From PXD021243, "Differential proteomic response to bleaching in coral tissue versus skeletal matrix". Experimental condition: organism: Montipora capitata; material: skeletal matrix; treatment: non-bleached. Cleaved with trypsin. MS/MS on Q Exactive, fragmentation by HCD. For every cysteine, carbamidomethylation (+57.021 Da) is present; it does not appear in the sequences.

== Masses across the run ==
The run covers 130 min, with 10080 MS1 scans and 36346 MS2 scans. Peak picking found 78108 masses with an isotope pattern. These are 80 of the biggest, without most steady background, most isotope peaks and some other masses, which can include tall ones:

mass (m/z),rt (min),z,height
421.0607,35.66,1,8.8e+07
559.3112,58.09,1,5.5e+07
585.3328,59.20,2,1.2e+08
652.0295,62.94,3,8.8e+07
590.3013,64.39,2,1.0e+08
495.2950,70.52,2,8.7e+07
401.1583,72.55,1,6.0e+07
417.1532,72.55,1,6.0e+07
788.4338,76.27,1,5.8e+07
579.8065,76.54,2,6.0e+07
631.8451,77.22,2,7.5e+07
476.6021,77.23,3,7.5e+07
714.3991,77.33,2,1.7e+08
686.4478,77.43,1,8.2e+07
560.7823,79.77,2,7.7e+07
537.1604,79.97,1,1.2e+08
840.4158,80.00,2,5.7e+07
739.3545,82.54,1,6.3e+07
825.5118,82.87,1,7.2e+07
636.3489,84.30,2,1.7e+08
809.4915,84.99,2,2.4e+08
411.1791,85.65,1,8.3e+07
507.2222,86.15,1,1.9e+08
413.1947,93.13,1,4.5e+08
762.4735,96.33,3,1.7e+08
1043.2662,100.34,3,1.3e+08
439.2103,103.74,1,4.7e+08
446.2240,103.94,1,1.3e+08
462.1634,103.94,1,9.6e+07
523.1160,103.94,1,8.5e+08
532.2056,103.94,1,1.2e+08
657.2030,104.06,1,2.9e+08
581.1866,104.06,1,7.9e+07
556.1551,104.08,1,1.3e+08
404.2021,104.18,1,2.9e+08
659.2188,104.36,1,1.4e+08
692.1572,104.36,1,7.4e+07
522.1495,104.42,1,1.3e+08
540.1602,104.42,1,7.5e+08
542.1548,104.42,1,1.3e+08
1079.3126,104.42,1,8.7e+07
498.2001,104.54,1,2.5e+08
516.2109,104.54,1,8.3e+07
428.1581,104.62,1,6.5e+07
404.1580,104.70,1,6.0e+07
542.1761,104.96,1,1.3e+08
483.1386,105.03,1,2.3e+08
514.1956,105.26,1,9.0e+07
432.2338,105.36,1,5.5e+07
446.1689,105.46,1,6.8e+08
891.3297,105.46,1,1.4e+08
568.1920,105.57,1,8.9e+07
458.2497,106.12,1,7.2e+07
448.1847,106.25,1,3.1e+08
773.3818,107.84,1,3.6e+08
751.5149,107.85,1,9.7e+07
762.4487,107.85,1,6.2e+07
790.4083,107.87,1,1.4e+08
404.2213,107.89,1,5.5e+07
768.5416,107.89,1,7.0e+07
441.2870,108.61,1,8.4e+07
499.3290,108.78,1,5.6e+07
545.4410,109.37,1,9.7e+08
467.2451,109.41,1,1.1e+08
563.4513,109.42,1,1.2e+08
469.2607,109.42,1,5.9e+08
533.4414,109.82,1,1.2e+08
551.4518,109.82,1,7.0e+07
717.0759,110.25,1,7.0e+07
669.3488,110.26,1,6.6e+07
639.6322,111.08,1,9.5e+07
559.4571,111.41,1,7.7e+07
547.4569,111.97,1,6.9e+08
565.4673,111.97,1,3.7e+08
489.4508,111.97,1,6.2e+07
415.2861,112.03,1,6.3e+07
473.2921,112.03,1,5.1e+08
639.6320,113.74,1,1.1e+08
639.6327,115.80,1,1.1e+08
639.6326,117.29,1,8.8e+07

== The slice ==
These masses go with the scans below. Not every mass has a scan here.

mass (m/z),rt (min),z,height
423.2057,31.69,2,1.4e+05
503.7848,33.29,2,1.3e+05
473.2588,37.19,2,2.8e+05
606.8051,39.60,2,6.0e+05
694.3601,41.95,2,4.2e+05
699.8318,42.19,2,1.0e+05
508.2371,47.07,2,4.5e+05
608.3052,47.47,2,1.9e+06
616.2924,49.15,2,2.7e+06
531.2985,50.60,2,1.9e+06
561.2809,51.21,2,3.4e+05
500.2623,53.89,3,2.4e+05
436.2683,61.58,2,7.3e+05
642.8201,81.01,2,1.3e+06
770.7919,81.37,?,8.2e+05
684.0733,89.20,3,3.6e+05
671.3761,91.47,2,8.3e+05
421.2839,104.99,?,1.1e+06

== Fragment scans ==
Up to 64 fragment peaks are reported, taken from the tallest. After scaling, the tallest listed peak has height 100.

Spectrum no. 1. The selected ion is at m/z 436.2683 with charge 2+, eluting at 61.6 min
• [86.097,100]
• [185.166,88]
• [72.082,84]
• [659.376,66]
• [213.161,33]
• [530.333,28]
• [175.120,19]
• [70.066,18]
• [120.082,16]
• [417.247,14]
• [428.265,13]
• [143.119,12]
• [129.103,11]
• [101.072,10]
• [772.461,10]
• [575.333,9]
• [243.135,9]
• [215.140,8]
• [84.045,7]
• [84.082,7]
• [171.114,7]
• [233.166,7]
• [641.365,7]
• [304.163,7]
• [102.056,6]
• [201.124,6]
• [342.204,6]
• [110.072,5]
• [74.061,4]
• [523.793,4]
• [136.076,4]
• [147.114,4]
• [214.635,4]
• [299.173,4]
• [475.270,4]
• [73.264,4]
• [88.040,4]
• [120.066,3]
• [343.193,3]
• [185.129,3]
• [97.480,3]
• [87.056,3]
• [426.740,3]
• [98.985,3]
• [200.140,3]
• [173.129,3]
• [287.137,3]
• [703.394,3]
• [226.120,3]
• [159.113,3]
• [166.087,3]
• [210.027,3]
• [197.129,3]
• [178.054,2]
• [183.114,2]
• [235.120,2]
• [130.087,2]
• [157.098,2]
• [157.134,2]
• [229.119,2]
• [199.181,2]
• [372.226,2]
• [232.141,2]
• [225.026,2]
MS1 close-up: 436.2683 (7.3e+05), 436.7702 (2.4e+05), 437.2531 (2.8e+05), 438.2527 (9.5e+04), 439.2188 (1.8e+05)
Fragment matches: immonium V = 72.08 | immonium E-H2O = 84.05 | immonium L/I = 86.10 | immonium E = 102.06 | y(1) = 175.12 | a(2) = 185.17 | b(2) = 213.16 | LE-CO internal = 215.14 | LE internal = 243.14 | y(2)-NH3 = 287.14 | y(2) = 304.16 | b(3) = 342.20 | y(3) = 417.25 | y(4) = 530.33 | y(5)-H2O = 641.37 | y(5) = 659.38 | y(6) = 772.46
Leading candidate: VLELIER, 25%; VIELLER, 25%; VLELLER, 25%; LVELLER, 20%

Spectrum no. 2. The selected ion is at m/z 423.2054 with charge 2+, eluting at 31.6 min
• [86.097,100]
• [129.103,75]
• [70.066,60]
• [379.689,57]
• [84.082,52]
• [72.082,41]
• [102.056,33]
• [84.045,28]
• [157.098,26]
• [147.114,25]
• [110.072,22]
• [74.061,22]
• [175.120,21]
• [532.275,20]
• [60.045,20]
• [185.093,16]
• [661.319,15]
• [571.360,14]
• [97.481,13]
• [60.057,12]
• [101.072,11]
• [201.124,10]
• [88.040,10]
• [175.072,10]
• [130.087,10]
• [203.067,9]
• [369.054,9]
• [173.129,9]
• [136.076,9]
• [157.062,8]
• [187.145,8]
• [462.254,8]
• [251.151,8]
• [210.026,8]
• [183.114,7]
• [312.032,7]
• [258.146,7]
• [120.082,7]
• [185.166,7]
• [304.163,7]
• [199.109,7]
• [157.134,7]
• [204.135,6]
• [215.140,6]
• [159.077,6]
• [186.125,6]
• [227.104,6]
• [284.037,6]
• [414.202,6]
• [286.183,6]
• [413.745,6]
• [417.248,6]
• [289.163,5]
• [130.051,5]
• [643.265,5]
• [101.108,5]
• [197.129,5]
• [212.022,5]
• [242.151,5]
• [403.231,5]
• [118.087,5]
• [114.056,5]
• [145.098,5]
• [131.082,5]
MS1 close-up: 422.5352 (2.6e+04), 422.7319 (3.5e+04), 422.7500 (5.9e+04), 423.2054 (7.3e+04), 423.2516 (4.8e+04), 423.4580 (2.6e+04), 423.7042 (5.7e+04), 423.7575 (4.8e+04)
Fragment matches: a(1) = 60.05 | immonium P = 70.07 | immonium E-H2O = 84.05 | immonium L/I = 86.10 | immonium D = 88.04 | immonium E = 102.06 | a(2) = 157.10 | y(1) = 175.12 | b(2) = 185.09 | y(2) = 304.16 | y(6)++ = 379.69 | prec-H2O++ = 414.20 | y(3) = 417.25 | y(4) = 532.28 | y(5) = 661.32
Leading candidate: SPEDIER, 98%

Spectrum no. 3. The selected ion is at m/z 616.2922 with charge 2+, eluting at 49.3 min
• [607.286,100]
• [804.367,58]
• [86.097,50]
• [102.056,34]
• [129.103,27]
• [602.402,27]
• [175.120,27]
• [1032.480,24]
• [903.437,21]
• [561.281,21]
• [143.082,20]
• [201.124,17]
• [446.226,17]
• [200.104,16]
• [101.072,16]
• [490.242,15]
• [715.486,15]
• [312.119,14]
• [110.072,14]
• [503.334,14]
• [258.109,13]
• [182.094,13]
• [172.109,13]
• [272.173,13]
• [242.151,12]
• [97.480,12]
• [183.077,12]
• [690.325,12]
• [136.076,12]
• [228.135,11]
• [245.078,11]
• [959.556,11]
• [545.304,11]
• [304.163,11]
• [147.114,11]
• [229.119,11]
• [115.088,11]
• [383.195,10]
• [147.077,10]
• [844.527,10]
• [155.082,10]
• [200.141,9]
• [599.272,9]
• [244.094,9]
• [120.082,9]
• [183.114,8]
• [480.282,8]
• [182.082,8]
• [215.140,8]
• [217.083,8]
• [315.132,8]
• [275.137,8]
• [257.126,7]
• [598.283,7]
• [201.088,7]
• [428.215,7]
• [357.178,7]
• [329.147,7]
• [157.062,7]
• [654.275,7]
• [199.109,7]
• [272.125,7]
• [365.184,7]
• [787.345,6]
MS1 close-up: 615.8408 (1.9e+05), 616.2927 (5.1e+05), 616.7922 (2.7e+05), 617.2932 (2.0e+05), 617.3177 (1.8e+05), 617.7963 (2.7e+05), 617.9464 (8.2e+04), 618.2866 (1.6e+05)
Fragment matches: a(1) = 101.07 | immonium E = 102.06 | a(2) = 172.11 | y(1) = 175.12 | b(2)-H2O = 182.09 | b(2)-NH3 = 183.08 | b(2) = 200.10 | AE internal = 201.09 | EV-CO internal = 201.12 | EV internal = 229.12 | NE internal = 244.09 | y(2) = 304.16 | b(3)-NH3 = 312.12 | NEA internal = 315.13 | b(3) = 329.15 | b(4) = 428.22 | y(3) = 490.24 | y(4) = 561.28 | prec-H2O++ = 607.29 | b(6)-NH3 = 654.28 | y(5) = 690.33 | y(6)-NH3 = 787.35 | y(6) = 804.37 | y(7) = 903.44 | y(8) = 1032.48
Leading candidate: QAEVNEAWER, 99%

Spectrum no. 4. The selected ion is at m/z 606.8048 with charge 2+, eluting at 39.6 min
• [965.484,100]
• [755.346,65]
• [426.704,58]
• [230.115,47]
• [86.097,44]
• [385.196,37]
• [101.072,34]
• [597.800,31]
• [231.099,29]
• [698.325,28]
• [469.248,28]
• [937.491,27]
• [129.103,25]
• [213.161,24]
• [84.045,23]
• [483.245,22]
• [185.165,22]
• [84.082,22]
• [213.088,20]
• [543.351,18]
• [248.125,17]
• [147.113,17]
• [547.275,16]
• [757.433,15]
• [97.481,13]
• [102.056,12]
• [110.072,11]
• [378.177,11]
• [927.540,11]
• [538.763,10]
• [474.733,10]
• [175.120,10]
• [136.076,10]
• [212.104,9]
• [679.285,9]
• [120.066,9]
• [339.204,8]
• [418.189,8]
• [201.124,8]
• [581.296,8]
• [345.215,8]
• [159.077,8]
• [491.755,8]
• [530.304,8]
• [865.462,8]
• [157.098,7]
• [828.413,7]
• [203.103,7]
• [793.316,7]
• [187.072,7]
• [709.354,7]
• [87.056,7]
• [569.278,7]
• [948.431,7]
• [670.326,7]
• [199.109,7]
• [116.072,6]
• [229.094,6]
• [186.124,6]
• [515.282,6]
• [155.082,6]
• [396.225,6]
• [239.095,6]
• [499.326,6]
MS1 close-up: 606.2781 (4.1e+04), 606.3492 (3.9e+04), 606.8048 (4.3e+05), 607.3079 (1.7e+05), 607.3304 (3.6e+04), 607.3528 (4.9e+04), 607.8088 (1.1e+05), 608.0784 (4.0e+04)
Fragment matches: immonium E-H2O = 84.05 | immonium L/I = 86.10 | a(1) = 87.06 | immonium Q = 101.07 | y(1)-H2O = 102.06 | y(1) = 120.07 | GP internal = 155.08 | EG-CO internal = 159.08 | EG internal = 187.07 | b(2) = 229.09 | y(2)-H2O = 230.12 | y(2)-NH3 = 231.10 | y(2) = 248.13 | PLQ internal = 339.20 | b(7)++ = 378.18 | b(3) = 385.20 | GPLQ internal = 396.23 | b(8)-NH3++ = 418.19 | b(8)++ = 426.70 | b(9)-NH3++ = 474.73 | b(9)++ = 483.25 | y(5) = 515.28 | b(10)-NH3++ = 538.76 | b(10)++ = 547.28 | b(5) = 569.28 | PSEGPL internal = 581.30 | prec-H2O++ = 597.80 | a(6) = 670.33 | b(6) = 698.33 | b(7) = 755.35 | y(8) = 828.41 | a(9) = 937.49 | b(9) = 965.48
Leading candidate: NNRPSEGPLQT, 99%

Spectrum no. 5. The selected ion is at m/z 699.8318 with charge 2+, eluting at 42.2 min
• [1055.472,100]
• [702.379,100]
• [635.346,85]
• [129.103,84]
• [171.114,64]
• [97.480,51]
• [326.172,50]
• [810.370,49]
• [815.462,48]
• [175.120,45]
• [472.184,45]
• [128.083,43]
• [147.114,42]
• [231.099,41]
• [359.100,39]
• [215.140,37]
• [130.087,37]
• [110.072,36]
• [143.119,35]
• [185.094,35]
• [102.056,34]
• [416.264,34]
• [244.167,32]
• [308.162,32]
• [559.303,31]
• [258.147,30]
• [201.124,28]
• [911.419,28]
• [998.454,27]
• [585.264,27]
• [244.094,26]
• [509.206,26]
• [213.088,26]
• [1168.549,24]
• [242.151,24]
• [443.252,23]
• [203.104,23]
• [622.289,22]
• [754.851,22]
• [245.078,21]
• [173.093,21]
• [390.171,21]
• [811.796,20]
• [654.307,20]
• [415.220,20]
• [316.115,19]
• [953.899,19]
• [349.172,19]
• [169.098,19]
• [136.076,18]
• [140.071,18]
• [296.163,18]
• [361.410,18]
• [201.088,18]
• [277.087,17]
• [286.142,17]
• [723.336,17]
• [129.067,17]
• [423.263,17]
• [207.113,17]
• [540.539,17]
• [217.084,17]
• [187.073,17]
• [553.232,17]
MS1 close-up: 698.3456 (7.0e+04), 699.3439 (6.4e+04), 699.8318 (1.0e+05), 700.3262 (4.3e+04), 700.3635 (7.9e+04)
Fragment matches: a(1) = 102.06 | y(1)-H2O = 129.10 | y(1)-NH3 = 130.09 | y(1) = 147.11 | a(2) = 203.10 | b(2)-H2O = 213.09 | b(2) = 231.10 | LGS internal = 258.15 | b(3)-H2O = 326.17 | y(3) = 349.17 | y(4) = 509.21 | y(5) = 622.29 | y(6) = 723.34 | y(7) = 810.37 | y(8) = 911.42 | y(9) = 998.45 | y(10) = 1055.47 | y(11) = 1168.55
Leading candidate: ETLGSTSTICSDK, 90%

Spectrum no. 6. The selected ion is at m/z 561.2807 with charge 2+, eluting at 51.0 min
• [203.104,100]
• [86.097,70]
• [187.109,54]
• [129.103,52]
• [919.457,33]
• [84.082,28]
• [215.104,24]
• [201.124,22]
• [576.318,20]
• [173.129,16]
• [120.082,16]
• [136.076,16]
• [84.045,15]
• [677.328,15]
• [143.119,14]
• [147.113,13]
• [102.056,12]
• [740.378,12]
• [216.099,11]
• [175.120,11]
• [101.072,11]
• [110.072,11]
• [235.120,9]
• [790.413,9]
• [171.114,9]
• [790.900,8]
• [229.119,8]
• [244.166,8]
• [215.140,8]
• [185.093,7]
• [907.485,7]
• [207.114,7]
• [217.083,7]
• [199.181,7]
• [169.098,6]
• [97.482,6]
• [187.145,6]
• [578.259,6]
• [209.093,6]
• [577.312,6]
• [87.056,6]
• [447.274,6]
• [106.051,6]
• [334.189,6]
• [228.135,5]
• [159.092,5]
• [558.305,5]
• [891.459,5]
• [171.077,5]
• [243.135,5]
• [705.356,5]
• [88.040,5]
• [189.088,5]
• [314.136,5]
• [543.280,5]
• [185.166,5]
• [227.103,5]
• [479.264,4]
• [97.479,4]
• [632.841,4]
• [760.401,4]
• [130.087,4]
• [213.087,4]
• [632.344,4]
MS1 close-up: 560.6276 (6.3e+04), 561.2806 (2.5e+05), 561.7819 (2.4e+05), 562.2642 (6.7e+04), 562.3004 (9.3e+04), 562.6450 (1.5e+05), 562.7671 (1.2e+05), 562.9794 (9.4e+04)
Fragment matches: immonium E-H2O = 84.05 | immonium L/I = 86.10 | a(1) = 88.04 | immonium E = 102.06 | y(1) = 106.05 | immonium H = 110.07 | y(2)-H2O = 185.09 | a(2) = 187.11 | VE-CO internal = 201.12 | y(2) = 203.10 | EP-H2O internal = 209.09 | b(2) = 215.10 | IE-CO internal = 215.14 | EP internal = 227.10 | VE internal = 229.12 | PH internal = 235.12 | IE internal = 243.14 | y(3)-H2O = 314.14 | PHV internal = 334.19 | PHVI internal = 447.27 | HVIE internal = 479.26 | PHVIE internal = 576.32 | b(5) = 578.26 | b(6) = 677.33 | y(7)-H2O = 760.40 | b(7) = 790.41 | a(8) = 891.46 | b(8) = 919.46
Leading candidate: DVEPHVIEPS, 99%

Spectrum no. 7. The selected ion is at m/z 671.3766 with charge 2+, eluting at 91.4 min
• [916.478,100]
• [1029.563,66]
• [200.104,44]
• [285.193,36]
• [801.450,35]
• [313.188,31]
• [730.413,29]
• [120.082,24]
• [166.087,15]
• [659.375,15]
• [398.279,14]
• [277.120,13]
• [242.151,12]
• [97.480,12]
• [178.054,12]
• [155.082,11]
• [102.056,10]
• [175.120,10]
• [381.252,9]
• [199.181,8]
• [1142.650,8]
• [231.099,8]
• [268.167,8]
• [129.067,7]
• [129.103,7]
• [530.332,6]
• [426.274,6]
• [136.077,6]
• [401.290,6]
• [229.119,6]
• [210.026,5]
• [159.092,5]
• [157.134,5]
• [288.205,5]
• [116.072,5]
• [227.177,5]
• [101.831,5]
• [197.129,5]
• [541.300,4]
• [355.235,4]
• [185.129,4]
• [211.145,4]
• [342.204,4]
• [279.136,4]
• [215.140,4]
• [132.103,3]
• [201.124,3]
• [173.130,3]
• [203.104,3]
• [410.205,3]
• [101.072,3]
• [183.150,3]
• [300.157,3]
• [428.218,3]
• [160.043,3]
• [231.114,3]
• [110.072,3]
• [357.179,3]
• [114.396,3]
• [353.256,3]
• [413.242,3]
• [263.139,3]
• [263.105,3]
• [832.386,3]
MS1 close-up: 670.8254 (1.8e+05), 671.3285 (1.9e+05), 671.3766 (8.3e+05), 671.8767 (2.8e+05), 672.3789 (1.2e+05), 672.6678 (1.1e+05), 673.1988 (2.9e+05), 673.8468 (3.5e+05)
Fragment matches: a(2) = 101.07 | immonium E = 102.06 | b(2) = 129.07 | AL-CO internal = 157.13 | y(1) = 175.12 | AL internal = 185.13 | LL-CO internal = 199.18 | b(3) = 200.10 | LD-CO internal = 201.12 | LL internal = 227.18 | LD internal = 229.12 | GAL internal = 242.15 | a(4) = 285.19 | y(2) = 288.21 | LDA internal = 300.16 | b(4) = 313.19 | LLD internal = 342.20 | GALL internal = 355.24 | a(5) = 398.28 | y(3) = 401.29 | ALLD internal = 413.24 | b(5) = 426.27 | y(4) = 530.33 | b(6) = 541.30 | y(5) = 659.38 | y(6) = 730.41 | y(7) = 801.45 | y(8) = 916.48 | y(9) = 1029.56 | y(10) = 1142.65
Leading candidate: AGALLDAAEELLR, 99%

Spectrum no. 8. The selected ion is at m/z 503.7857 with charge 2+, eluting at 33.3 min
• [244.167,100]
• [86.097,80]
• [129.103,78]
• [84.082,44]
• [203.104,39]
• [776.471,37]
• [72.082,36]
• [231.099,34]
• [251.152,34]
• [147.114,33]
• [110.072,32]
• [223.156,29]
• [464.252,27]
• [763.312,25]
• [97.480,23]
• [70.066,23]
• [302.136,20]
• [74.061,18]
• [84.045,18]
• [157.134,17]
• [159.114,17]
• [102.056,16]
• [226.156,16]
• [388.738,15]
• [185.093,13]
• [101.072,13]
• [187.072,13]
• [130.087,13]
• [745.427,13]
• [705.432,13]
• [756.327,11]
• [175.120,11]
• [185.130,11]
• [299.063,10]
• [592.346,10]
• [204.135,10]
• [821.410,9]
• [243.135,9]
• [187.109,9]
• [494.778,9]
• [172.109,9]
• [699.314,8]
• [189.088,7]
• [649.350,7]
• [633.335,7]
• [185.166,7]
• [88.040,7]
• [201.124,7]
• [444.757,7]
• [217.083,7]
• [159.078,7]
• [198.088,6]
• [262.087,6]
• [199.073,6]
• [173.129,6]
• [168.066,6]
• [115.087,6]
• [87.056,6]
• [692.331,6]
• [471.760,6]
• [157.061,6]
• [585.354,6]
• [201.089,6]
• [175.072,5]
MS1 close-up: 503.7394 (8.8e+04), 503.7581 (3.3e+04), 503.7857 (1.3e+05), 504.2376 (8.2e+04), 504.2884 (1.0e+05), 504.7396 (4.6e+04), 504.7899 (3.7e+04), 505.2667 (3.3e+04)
Fragment matches: immonium P = 70.07 | a(1) = 74.06 | immonium E-H2O = 84.05 | immonium K-NH3 = 84.08 | immonium L/I = 86.10 | immonium E = 102.06 | y(1)-H2O = 129.10 | y(1)-NH3 = 130.09 | y(1) = 147.11 | y(2)-NH3 = 187.11 | a(2) = 203.10 | y(2) = 204.14 | b(2) = 231.10 | b(3) = 302.14 | y(7)++ = 388.74 | y(4) = 464.25 | prec-H2O++ = 494.78 | y(5) = 592.35 | y(6) = 705.43 | y(7) = 776.47
Leading candidate: TEALKPYGK, 99%

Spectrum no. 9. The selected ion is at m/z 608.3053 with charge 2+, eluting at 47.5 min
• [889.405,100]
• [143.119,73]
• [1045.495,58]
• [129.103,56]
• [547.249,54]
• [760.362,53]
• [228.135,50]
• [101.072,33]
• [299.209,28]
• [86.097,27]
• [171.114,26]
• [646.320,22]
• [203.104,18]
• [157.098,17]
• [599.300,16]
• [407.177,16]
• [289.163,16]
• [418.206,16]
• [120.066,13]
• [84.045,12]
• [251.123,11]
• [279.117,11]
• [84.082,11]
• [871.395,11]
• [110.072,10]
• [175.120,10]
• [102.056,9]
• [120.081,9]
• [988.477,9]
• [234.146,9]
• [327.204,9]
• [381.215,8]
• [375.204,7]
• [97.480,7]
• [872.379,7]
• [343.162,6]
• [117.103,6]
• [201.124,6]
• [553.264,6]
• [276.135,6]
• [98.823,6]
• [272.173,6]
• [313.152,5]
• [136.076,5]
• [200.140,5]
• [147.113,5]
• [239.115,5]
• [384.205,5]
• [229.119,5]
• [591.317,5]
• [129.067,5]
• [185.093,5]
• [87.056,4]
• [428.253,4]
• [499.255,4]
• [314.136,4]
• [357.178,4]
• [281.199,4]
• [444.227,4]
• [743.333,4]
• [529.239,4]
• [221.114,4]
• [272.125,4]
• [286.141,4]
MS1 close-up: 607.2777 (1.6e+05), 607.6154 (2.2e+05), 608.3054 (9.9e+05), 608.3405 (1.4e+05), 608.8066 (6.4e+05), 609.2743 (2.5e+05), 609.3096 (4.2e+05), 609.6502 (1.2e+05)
Fragment matches: immonium E-H2O = 84.05 | immonium L/I = 86.10 | immonium N = 87.06 | immonium E = 102.06 | y(1) = 175.12 | a(2) = 200.14 | VE-CO internal = 201.12 | b(2) = 228.14 | VE internal = 229.12 | y(2) = 289.16 | a(3) = 299.21 | b(3) = 327.20 | NVE internal = 343.16 | y(3) = 418.21 | y(4)-H2O = 529.24 | y(4) = 547.25 | b(5)-NH3 = 553.26 | prec-H2O++ = 599.30 | y(5) = 646.32 | y(6)-NH3 = 743.33 | y(6) = 760.36 | y(7)-H2O = 871.40 | y(7)-NH3 = 872.38 | y(7) = 889.41 | y(8) = 988.48
Leading candidate: INVENVEENR, 99%

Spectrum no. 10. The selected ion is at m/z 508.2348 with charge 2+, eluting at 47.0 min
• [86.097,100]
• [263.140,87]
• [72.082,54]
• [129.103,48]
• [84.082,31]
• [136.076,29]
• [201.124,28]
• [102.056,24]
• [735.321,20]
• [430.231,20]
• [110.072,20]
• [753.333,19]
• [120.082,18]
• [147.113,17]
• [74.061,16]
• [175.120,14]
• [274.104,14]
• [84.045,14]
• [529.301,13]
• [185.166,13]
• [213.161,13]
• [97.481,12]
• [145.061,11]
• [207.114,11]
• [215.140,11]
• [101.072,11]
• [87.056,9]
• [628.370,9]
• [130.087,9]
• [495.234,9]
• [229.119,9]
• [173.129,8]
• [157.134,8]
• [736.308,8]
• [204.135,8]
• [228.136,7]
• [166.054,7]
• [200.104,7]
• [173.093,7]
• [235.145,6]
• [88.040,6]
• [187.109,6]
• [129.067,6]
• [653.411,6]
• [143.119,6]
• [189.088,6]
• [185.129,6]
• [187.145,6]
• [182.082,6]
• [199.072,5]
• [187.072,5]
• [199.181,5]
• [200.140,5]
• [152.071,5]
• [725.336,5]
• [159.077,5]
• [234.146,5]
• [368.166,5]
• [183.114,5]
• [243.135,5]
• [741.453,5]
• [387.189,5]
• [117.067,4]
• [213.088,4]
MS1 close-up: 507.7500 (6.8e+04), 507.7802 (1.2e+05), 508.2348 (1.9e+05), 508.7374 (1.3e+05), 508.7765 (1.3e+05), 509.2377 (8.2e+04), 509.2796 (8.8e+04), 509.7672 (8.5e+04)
Fragment matches: immonium V = 72.08 | immonium N = 87.06 | immonium H = 110.07 | a(2) = 117.07 | immonium F = 120.08 | b(2) = 145.06 | y(2) = 263.14 | b(8)-H2O++ = 368.17 | b(5) = 495.23 | a(8) = 725.34 | b(8)-H2O = 735.32 | b(8)-NH3 = 736.31 | b(8) = 753.33
Leading candidate: SGNHVNGSPF, 30%

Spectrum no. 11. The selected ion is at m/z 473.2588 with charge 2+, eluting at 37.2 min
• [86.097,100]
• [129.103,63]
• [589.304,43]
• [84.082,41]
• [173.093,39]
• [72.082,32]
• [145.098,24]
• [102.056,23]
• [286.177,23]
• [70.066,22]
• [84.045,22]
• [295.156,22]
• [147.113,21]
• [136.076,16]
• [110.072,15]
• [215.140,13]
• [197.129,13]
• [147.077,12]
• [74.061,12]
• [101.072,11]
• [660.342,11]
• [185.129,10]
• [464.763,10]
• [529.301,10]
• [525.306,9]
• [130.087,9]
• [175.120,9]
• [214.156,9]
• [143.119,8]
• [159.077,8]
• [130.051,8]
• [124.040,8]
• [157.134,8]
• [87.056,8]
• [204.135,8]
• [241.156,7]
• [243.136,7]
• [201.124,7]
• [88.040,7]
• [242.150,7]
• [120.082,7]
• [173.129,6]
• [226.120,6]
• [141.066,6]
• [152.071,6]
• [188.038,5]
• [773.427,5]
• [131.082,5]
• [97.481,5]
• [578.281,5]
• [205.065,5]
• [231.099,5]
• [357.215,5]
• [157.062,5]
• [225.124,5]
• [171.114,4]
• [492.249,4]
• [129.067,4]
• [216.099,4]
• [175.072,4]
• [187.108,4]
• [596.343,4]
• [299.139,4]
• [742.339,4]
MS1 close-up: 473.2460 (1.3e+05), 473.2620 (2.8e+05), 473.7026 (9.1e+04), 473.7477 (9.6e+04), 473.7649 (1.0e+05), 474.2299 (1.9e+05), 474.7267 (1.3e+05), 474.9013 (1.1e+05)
Fragment matches: immonium P = 70.07 | a(1) = 74.06 | immonium K-NH3 = 84.08 | immonium L/I = 86.10 | y(1)-H2O = 129.10 | y(1)-NH3 = 130.09 | a(2) = 145.10 | y(1) = 147.11 | b(2) = 173.09 | b(3) = 286.18 | y(5)++ = 295.16 | b(4) = 357.22 | y(4) = 492.25 | y(5)-CH4SO = 525.31 | y(5) = 589.30 | y(6)-CH4SO = 596.34 | y(6) = 660.34 | y(7) = 773.43
Leading candidate: TALAPPTM[+15.9949]K, 95%

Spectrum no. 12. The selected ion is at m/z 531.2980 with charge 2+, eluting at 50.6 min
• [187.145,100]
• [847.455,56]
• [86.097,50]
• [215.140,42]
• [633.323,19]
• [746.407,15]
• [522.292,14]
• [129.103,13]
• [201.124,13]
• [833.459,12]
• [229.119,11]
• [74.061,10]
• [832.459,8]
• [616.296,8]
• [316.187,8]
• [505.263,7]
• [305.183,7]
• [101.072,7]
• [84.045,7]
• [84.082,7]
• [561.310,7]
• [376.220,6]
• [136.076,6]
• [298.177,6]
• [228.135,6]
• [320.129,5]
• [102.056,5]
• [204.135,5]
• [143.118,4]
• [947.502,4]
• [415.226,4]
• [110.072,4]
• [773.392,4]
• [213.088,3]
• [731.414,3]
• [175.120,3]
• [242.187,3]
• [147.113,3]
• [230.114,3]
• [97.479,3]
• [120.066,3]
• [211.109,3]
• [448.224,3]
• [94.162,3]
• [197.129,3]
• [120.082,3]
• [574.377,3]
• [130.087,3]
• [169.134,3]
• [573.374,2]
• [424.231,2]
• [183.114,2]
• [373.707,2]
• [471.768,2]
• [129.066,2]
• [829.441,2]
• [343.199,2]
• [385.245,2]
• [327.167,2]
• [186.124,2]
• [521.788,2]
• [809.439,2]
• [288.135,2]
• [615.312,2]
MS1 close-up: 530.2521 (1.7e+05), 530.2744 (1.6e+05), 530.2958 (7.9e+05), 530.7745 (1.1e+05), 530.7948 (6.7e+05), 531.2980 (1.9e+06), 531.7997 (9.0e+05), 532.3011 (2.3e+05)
Fragment matches: a(1) = 74.06 | immonium E-H2O = 84.05 | immonium K-NH3 = 84.08 | immonium L/I = 86.10 | immonium Q = 101.07 | immonium E = 102.06 | y(1)-H2O = 129.10 | y(1)-NH3 = 130.09 | y(1) = 147.11 | y(2)-H2O = 186.12 | a(2) = 187.15 | b(2)-H2O = 197.13 | y(2) = 204.14 | b(2) = 215.14 | ATG internal = 230.11 | b(3)-H2O = 298.18 | y(3) = 305.18 | b(3) = 316.19 | TLQ internal = 343.20 | y(7)++ = 373.71 | y(4) = 376.22 | y(8)-H2O++ = 415.23 | y(8)++ = 424.23 | y(9)-H2O++ = 471.77 | y(5) = 505.26 | prec-H2O++ = 522.29 | y(6)-H2O = 615.31 | y(6)-NH3 = 616.30 | y(6) = 633.32 | y(7) = 746.41 | y(8)-H2O = 829.44 | y(8) = 847.46
Leading candidate: TLTLQEATGK, 99%

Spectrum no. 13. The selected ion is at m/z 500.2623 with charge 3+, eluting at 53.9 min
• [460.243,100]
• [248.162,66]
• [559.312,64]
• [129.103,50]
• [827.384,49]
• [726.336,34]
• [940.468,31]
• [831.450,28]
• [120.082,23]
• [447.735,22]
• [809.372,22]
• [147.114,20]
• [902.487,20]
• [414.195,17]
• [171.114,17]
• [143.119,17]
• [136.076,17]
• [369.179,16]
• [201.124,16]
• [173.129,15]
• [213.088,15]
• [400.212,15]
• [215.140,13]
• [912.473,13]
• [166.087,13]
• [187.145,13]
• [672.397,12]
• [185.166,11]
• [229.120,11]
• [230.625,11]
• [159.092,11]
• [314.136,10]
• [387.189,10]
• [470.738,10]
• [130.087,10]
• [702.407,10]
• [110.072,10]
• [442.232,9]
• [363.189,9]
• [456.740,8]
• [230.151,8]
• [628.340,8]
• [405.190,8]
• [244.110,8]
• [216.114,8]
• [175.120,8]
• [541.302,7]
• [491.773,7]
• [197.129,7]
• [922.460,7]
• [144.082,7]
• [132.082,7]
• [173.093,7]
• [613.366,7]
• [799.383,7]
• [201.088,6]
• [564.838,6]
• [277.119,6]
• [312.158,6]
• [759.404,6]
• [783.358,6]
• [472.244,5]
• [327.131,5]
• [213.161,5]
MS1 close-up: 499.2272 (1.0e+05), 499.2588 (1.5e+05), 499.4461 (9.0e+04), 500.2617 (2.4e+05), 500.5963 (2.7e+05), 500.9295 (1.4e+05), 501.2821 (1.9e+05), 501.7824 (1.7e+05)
Fragment matches: y(1)-H2O = 129.10 | y(1)-NH3 = 130.09 | y(1) = 147.11 | immonium W = 159.09 | y(3)-H2O++ = 173.09 | IV-CO internal = 185.17 | TI-CO internal = 187.15 | VP internal = 197.13 | PD internal = 213.09 | IV internal = 213.16 | TI internal = 215.14 | a(2) = 216.11 | y(2)-H2O = 230.15 | y(4)++ = 230.63 | b(2) = 244.11 | y(2) = 248.16 | VPD internal = 312.16 | PDT internal = 314.14 | PGGD internal = 327.13 | y(3) = 363.19 | GDTI internal = 387.19 | b(3) = 400.21 | b(8)-H2O++ = 405.19 | b(8)++ = 414.20 | y(4)-H2O = 442.23 | y(4) = 460.24 | b(9)++ = 470.74 | y(5)-H2O = 541.30 | y(5) = 559.31 | y(12)++ = 628.34 | y(6) = 672.40 | b(7) = 726.34 | b(8)-H2O = 809.37 | b(8) = 827.38 | a(9) = 912.47 | b(9)-H2O = 922.46 | b(9) = 940.47
Leading candidate: GWRPGGDTIVPDTK, 99%

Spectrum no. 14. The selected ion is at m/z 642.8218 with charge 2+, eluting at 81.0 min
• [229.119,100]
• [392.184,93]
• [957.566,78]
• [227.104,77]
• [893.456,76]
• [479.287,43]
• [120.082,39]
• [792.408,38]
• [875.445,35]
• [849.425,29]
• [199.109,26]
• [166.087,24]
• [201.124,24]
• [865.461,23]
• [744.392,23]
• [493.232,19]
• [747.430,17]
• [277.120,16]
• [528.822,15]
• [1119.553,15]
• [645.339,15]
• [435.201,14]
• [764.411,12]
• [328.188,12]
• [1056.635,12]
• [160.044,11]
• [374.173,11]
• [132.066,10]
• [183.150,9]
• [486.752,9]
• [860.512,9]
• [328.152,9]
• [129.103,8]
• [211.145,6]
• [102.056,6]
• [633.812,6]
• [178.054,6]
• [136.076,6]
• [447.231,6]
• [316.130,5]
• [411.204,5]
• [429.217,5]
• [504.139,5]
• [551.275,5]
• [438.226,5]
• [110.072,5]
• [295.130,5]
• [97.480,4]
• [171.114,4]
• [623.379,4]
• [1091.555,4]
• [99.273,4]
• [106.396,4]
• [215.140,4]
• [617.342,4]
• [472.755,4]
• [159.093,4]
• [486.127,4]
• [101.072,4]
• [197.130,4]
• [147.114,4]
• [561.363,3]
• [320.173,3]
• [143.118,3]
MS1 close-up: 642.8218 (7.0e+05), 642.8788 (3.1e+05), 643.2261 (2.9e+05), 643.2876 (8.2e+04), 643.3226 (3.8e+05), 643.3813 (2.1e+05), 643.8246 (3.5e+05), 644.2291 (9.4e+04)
Fragment matches: immonium E = 102.06 | immonium F = 120.08 | immonium Y = 136.08 | y(1) = 166.09 | TP-CO internal = 171.11 | PL-CO internal = 183.15 | TP internal = 199.11 | PL internal = 211.15 | PE internal = 227.10 | y(2)-H2O = 277.12 | y(2) = 295.13 | b(2) = 320.17 | TPE internal = 328.15 | y(3)-H2O = 374.17 | y(3) = 392.18 | b(3) = 435.20 | b(7)-H2O++ = 438.23 | b(7)++ = 447.23 | b(8)-H2O++ = 486.75 | y(4) = 493.23 | b(9)-H2O++ = 551.28 | a(5) = 617.34 | prec-H2O++ = 633.81 | b(5) = 645.34 | a(6) = 764.41 | b(6) = 792.41 | a(7) = 865.46 | b(7)-H2O = 875.45 | b(7) = 893.46 | a(9) = 1091.56 | b(9) = 1119.55
Leading candidate: YRDPLFTPEF, 99%

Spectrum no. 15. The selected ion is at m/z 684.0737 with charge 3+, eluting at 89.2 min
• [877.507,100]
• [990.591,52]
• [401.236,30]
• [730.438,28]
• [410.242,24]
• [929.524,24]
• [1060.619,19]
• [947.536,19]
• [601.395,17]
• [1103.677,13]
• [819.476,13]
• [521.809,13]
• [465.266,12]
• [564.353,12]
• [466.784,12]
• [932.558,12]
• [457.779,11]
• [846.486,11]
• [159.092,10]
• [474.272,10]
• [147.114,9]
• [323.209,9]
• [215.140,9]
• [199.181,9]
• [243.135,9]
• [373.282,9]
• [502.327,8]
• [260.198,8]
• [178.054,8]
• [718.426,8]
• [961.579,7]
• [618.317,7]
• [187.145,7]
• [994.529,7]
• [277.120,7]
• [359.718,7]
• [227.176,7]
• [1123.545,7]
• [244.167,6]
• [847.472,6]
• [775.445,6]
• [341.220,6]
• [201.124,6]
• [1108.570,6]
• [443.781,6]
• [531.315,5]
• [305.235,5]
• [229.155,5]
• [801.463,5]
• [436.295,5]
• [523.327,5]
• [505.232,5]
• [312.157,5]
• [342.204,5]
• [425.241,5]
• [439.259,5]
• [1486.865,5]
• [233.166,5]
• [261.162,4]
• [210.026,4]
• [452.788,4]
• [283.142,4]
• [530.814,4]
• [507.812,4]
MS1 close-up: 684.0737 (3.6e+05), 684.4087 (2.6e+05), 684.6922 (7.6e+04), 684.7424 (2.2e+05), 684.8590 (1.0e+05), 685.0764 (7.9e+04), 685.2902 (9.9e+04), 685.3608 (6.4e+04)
Fragment matches: y(1) = 147.11 | y(3)++ = 187.15 | LI-CO internal = 199.18 | TL internal = 215.14 | LI internal = 227.18 | IF-CO internal = 233.17 | EL internal = 243.14 | y(2) = 260.20 | IF internal = 261.16 | FE internal = 277.12 | PGGA internal = 283.14 | PPK internal = 323.21 | VEL internal = 342.20 | b(8)++ = 359.72 | y(3) = 373.28 | PPKI internal = 436.30 | y(7)++ = 439.26 | b(11)-H2O++ = 465.27 | b(11)++ = 474.27 | y(4) = 502.33 | FEVE internal = 505.23 | b(12)-H2O++ = 521.81 | b(12)++ = 530.81 | b(12)++ iso1 = 531.32 | b(6) = 564.35 | y(5) = 601.40 | b(8) = 718.43 | y(6) = 730.44 | b(9) = 775.45 | b(10) = 846.49 | y(7) = 877.51 | b(11)-H2O = 929.52 | b(11) = 947.54 | y(18)++ = 961.58 | y(8) = 990.59 | b(12) = 1060.62 | y(9) = 1103.68 | y(14) = 1486.87
Leading candidate: GAPPKIPGGATLIFEVELLK, 99%

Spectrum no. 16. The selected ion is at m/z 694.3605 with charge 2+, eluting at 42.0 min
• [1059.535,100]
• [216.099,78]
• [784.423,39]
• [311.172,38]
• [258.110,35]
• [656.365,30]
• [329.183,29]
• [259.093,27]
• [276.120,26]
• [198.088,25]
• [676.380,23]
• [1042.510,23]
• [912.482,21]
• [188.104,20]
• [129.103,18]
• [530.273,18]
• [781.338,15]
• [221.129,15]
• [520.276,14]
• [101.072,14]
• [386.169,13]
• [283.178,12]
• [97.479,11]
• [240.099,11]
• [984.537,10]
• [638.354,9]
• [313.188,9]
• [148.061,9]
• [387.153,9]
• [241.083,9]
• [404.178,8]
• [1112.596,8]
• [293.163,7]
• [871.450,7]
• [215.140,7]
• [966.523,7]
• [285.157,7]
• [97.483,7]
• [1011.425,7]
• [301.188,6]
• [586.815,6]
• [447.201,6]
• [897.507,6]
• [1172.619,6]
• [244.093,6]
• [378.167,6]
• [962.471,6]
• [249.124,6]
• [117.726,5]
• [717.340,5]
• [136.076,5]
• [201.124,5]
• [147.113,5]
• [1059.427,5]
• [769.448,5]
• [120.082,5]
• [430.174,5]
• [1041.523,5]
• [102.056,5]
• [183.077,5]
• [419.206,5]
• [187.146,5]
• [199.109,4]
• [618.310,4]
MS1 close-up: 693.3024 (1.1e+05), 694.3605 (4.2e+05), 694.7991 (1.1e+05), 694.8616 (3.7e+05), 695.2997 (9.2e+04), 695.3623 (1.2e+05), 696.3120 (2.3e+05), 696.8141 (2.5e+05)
Fragment matches: immonium Q = 101.07 | immonium E = 102.06 | y(1) = 148.06 | TL-CO internal = 187.15 | a(2) = 188.10 | b(2)-H2O = 198.09 | TL internal = 215.14 | b(2) = 216.10 | y(2)-H2O = 258.11 | y(2)-NH3 = 259.09 | y(2) = 276.12 | a(3) = 301.19 | b(3)-H2O = 311.17 | PSK internal = 313.19 | b(3) = 329.18 | y(3)-H2O = 386.17 | y(3)-NH3 = 387.15 | y(3) = 404.18 | y(9)++ = 530.27 | y(10)++ = 586.82 | y(5) = 618.31 | PSKETI internal = 656.37 | b(8) = 871.45 | y(8) = 962.47 | b(9)-H2O = 966.52 | b(9) = 984.54 | y(9)-H2O = 1041.52 | y(9)-NH3 = 1042.51 | y(9) = 1059.54 | b(10) = 1112.60 | y(10) = 1172.62
Leading candidate: NTLPSKETIQQE, 99%

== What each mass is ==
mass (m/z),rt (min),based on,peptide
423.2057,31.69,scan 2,SPEDIER
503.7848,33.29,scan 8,TEALKPYGK
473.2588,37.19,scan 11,TALAPPTM[+15.9949]K
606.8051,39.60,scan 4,NNRPSEGPLQT
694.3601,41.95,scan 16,NTLPSKETIQQE
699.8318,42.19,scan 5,ETLGSTSTICSDK
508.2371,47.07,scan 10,SGNHVNGSPF (only a guess)
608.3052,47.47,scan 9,INVENVEENR
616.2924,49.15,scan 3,QAEVNEAWER
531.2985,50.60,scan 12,TLTLQEATGK
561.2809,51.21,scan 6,DVEPHVIEPS
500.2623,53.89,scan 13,GWRPGGDTIVPDTK
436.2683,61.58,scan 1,VLELIER (only a guess)
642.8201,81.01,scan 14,YRDPLFTPEF
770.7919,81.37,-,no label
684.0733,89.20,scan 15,GAPPKIPGGATLIFEVELLK
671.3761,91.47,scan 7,AGALLDAAEELLR
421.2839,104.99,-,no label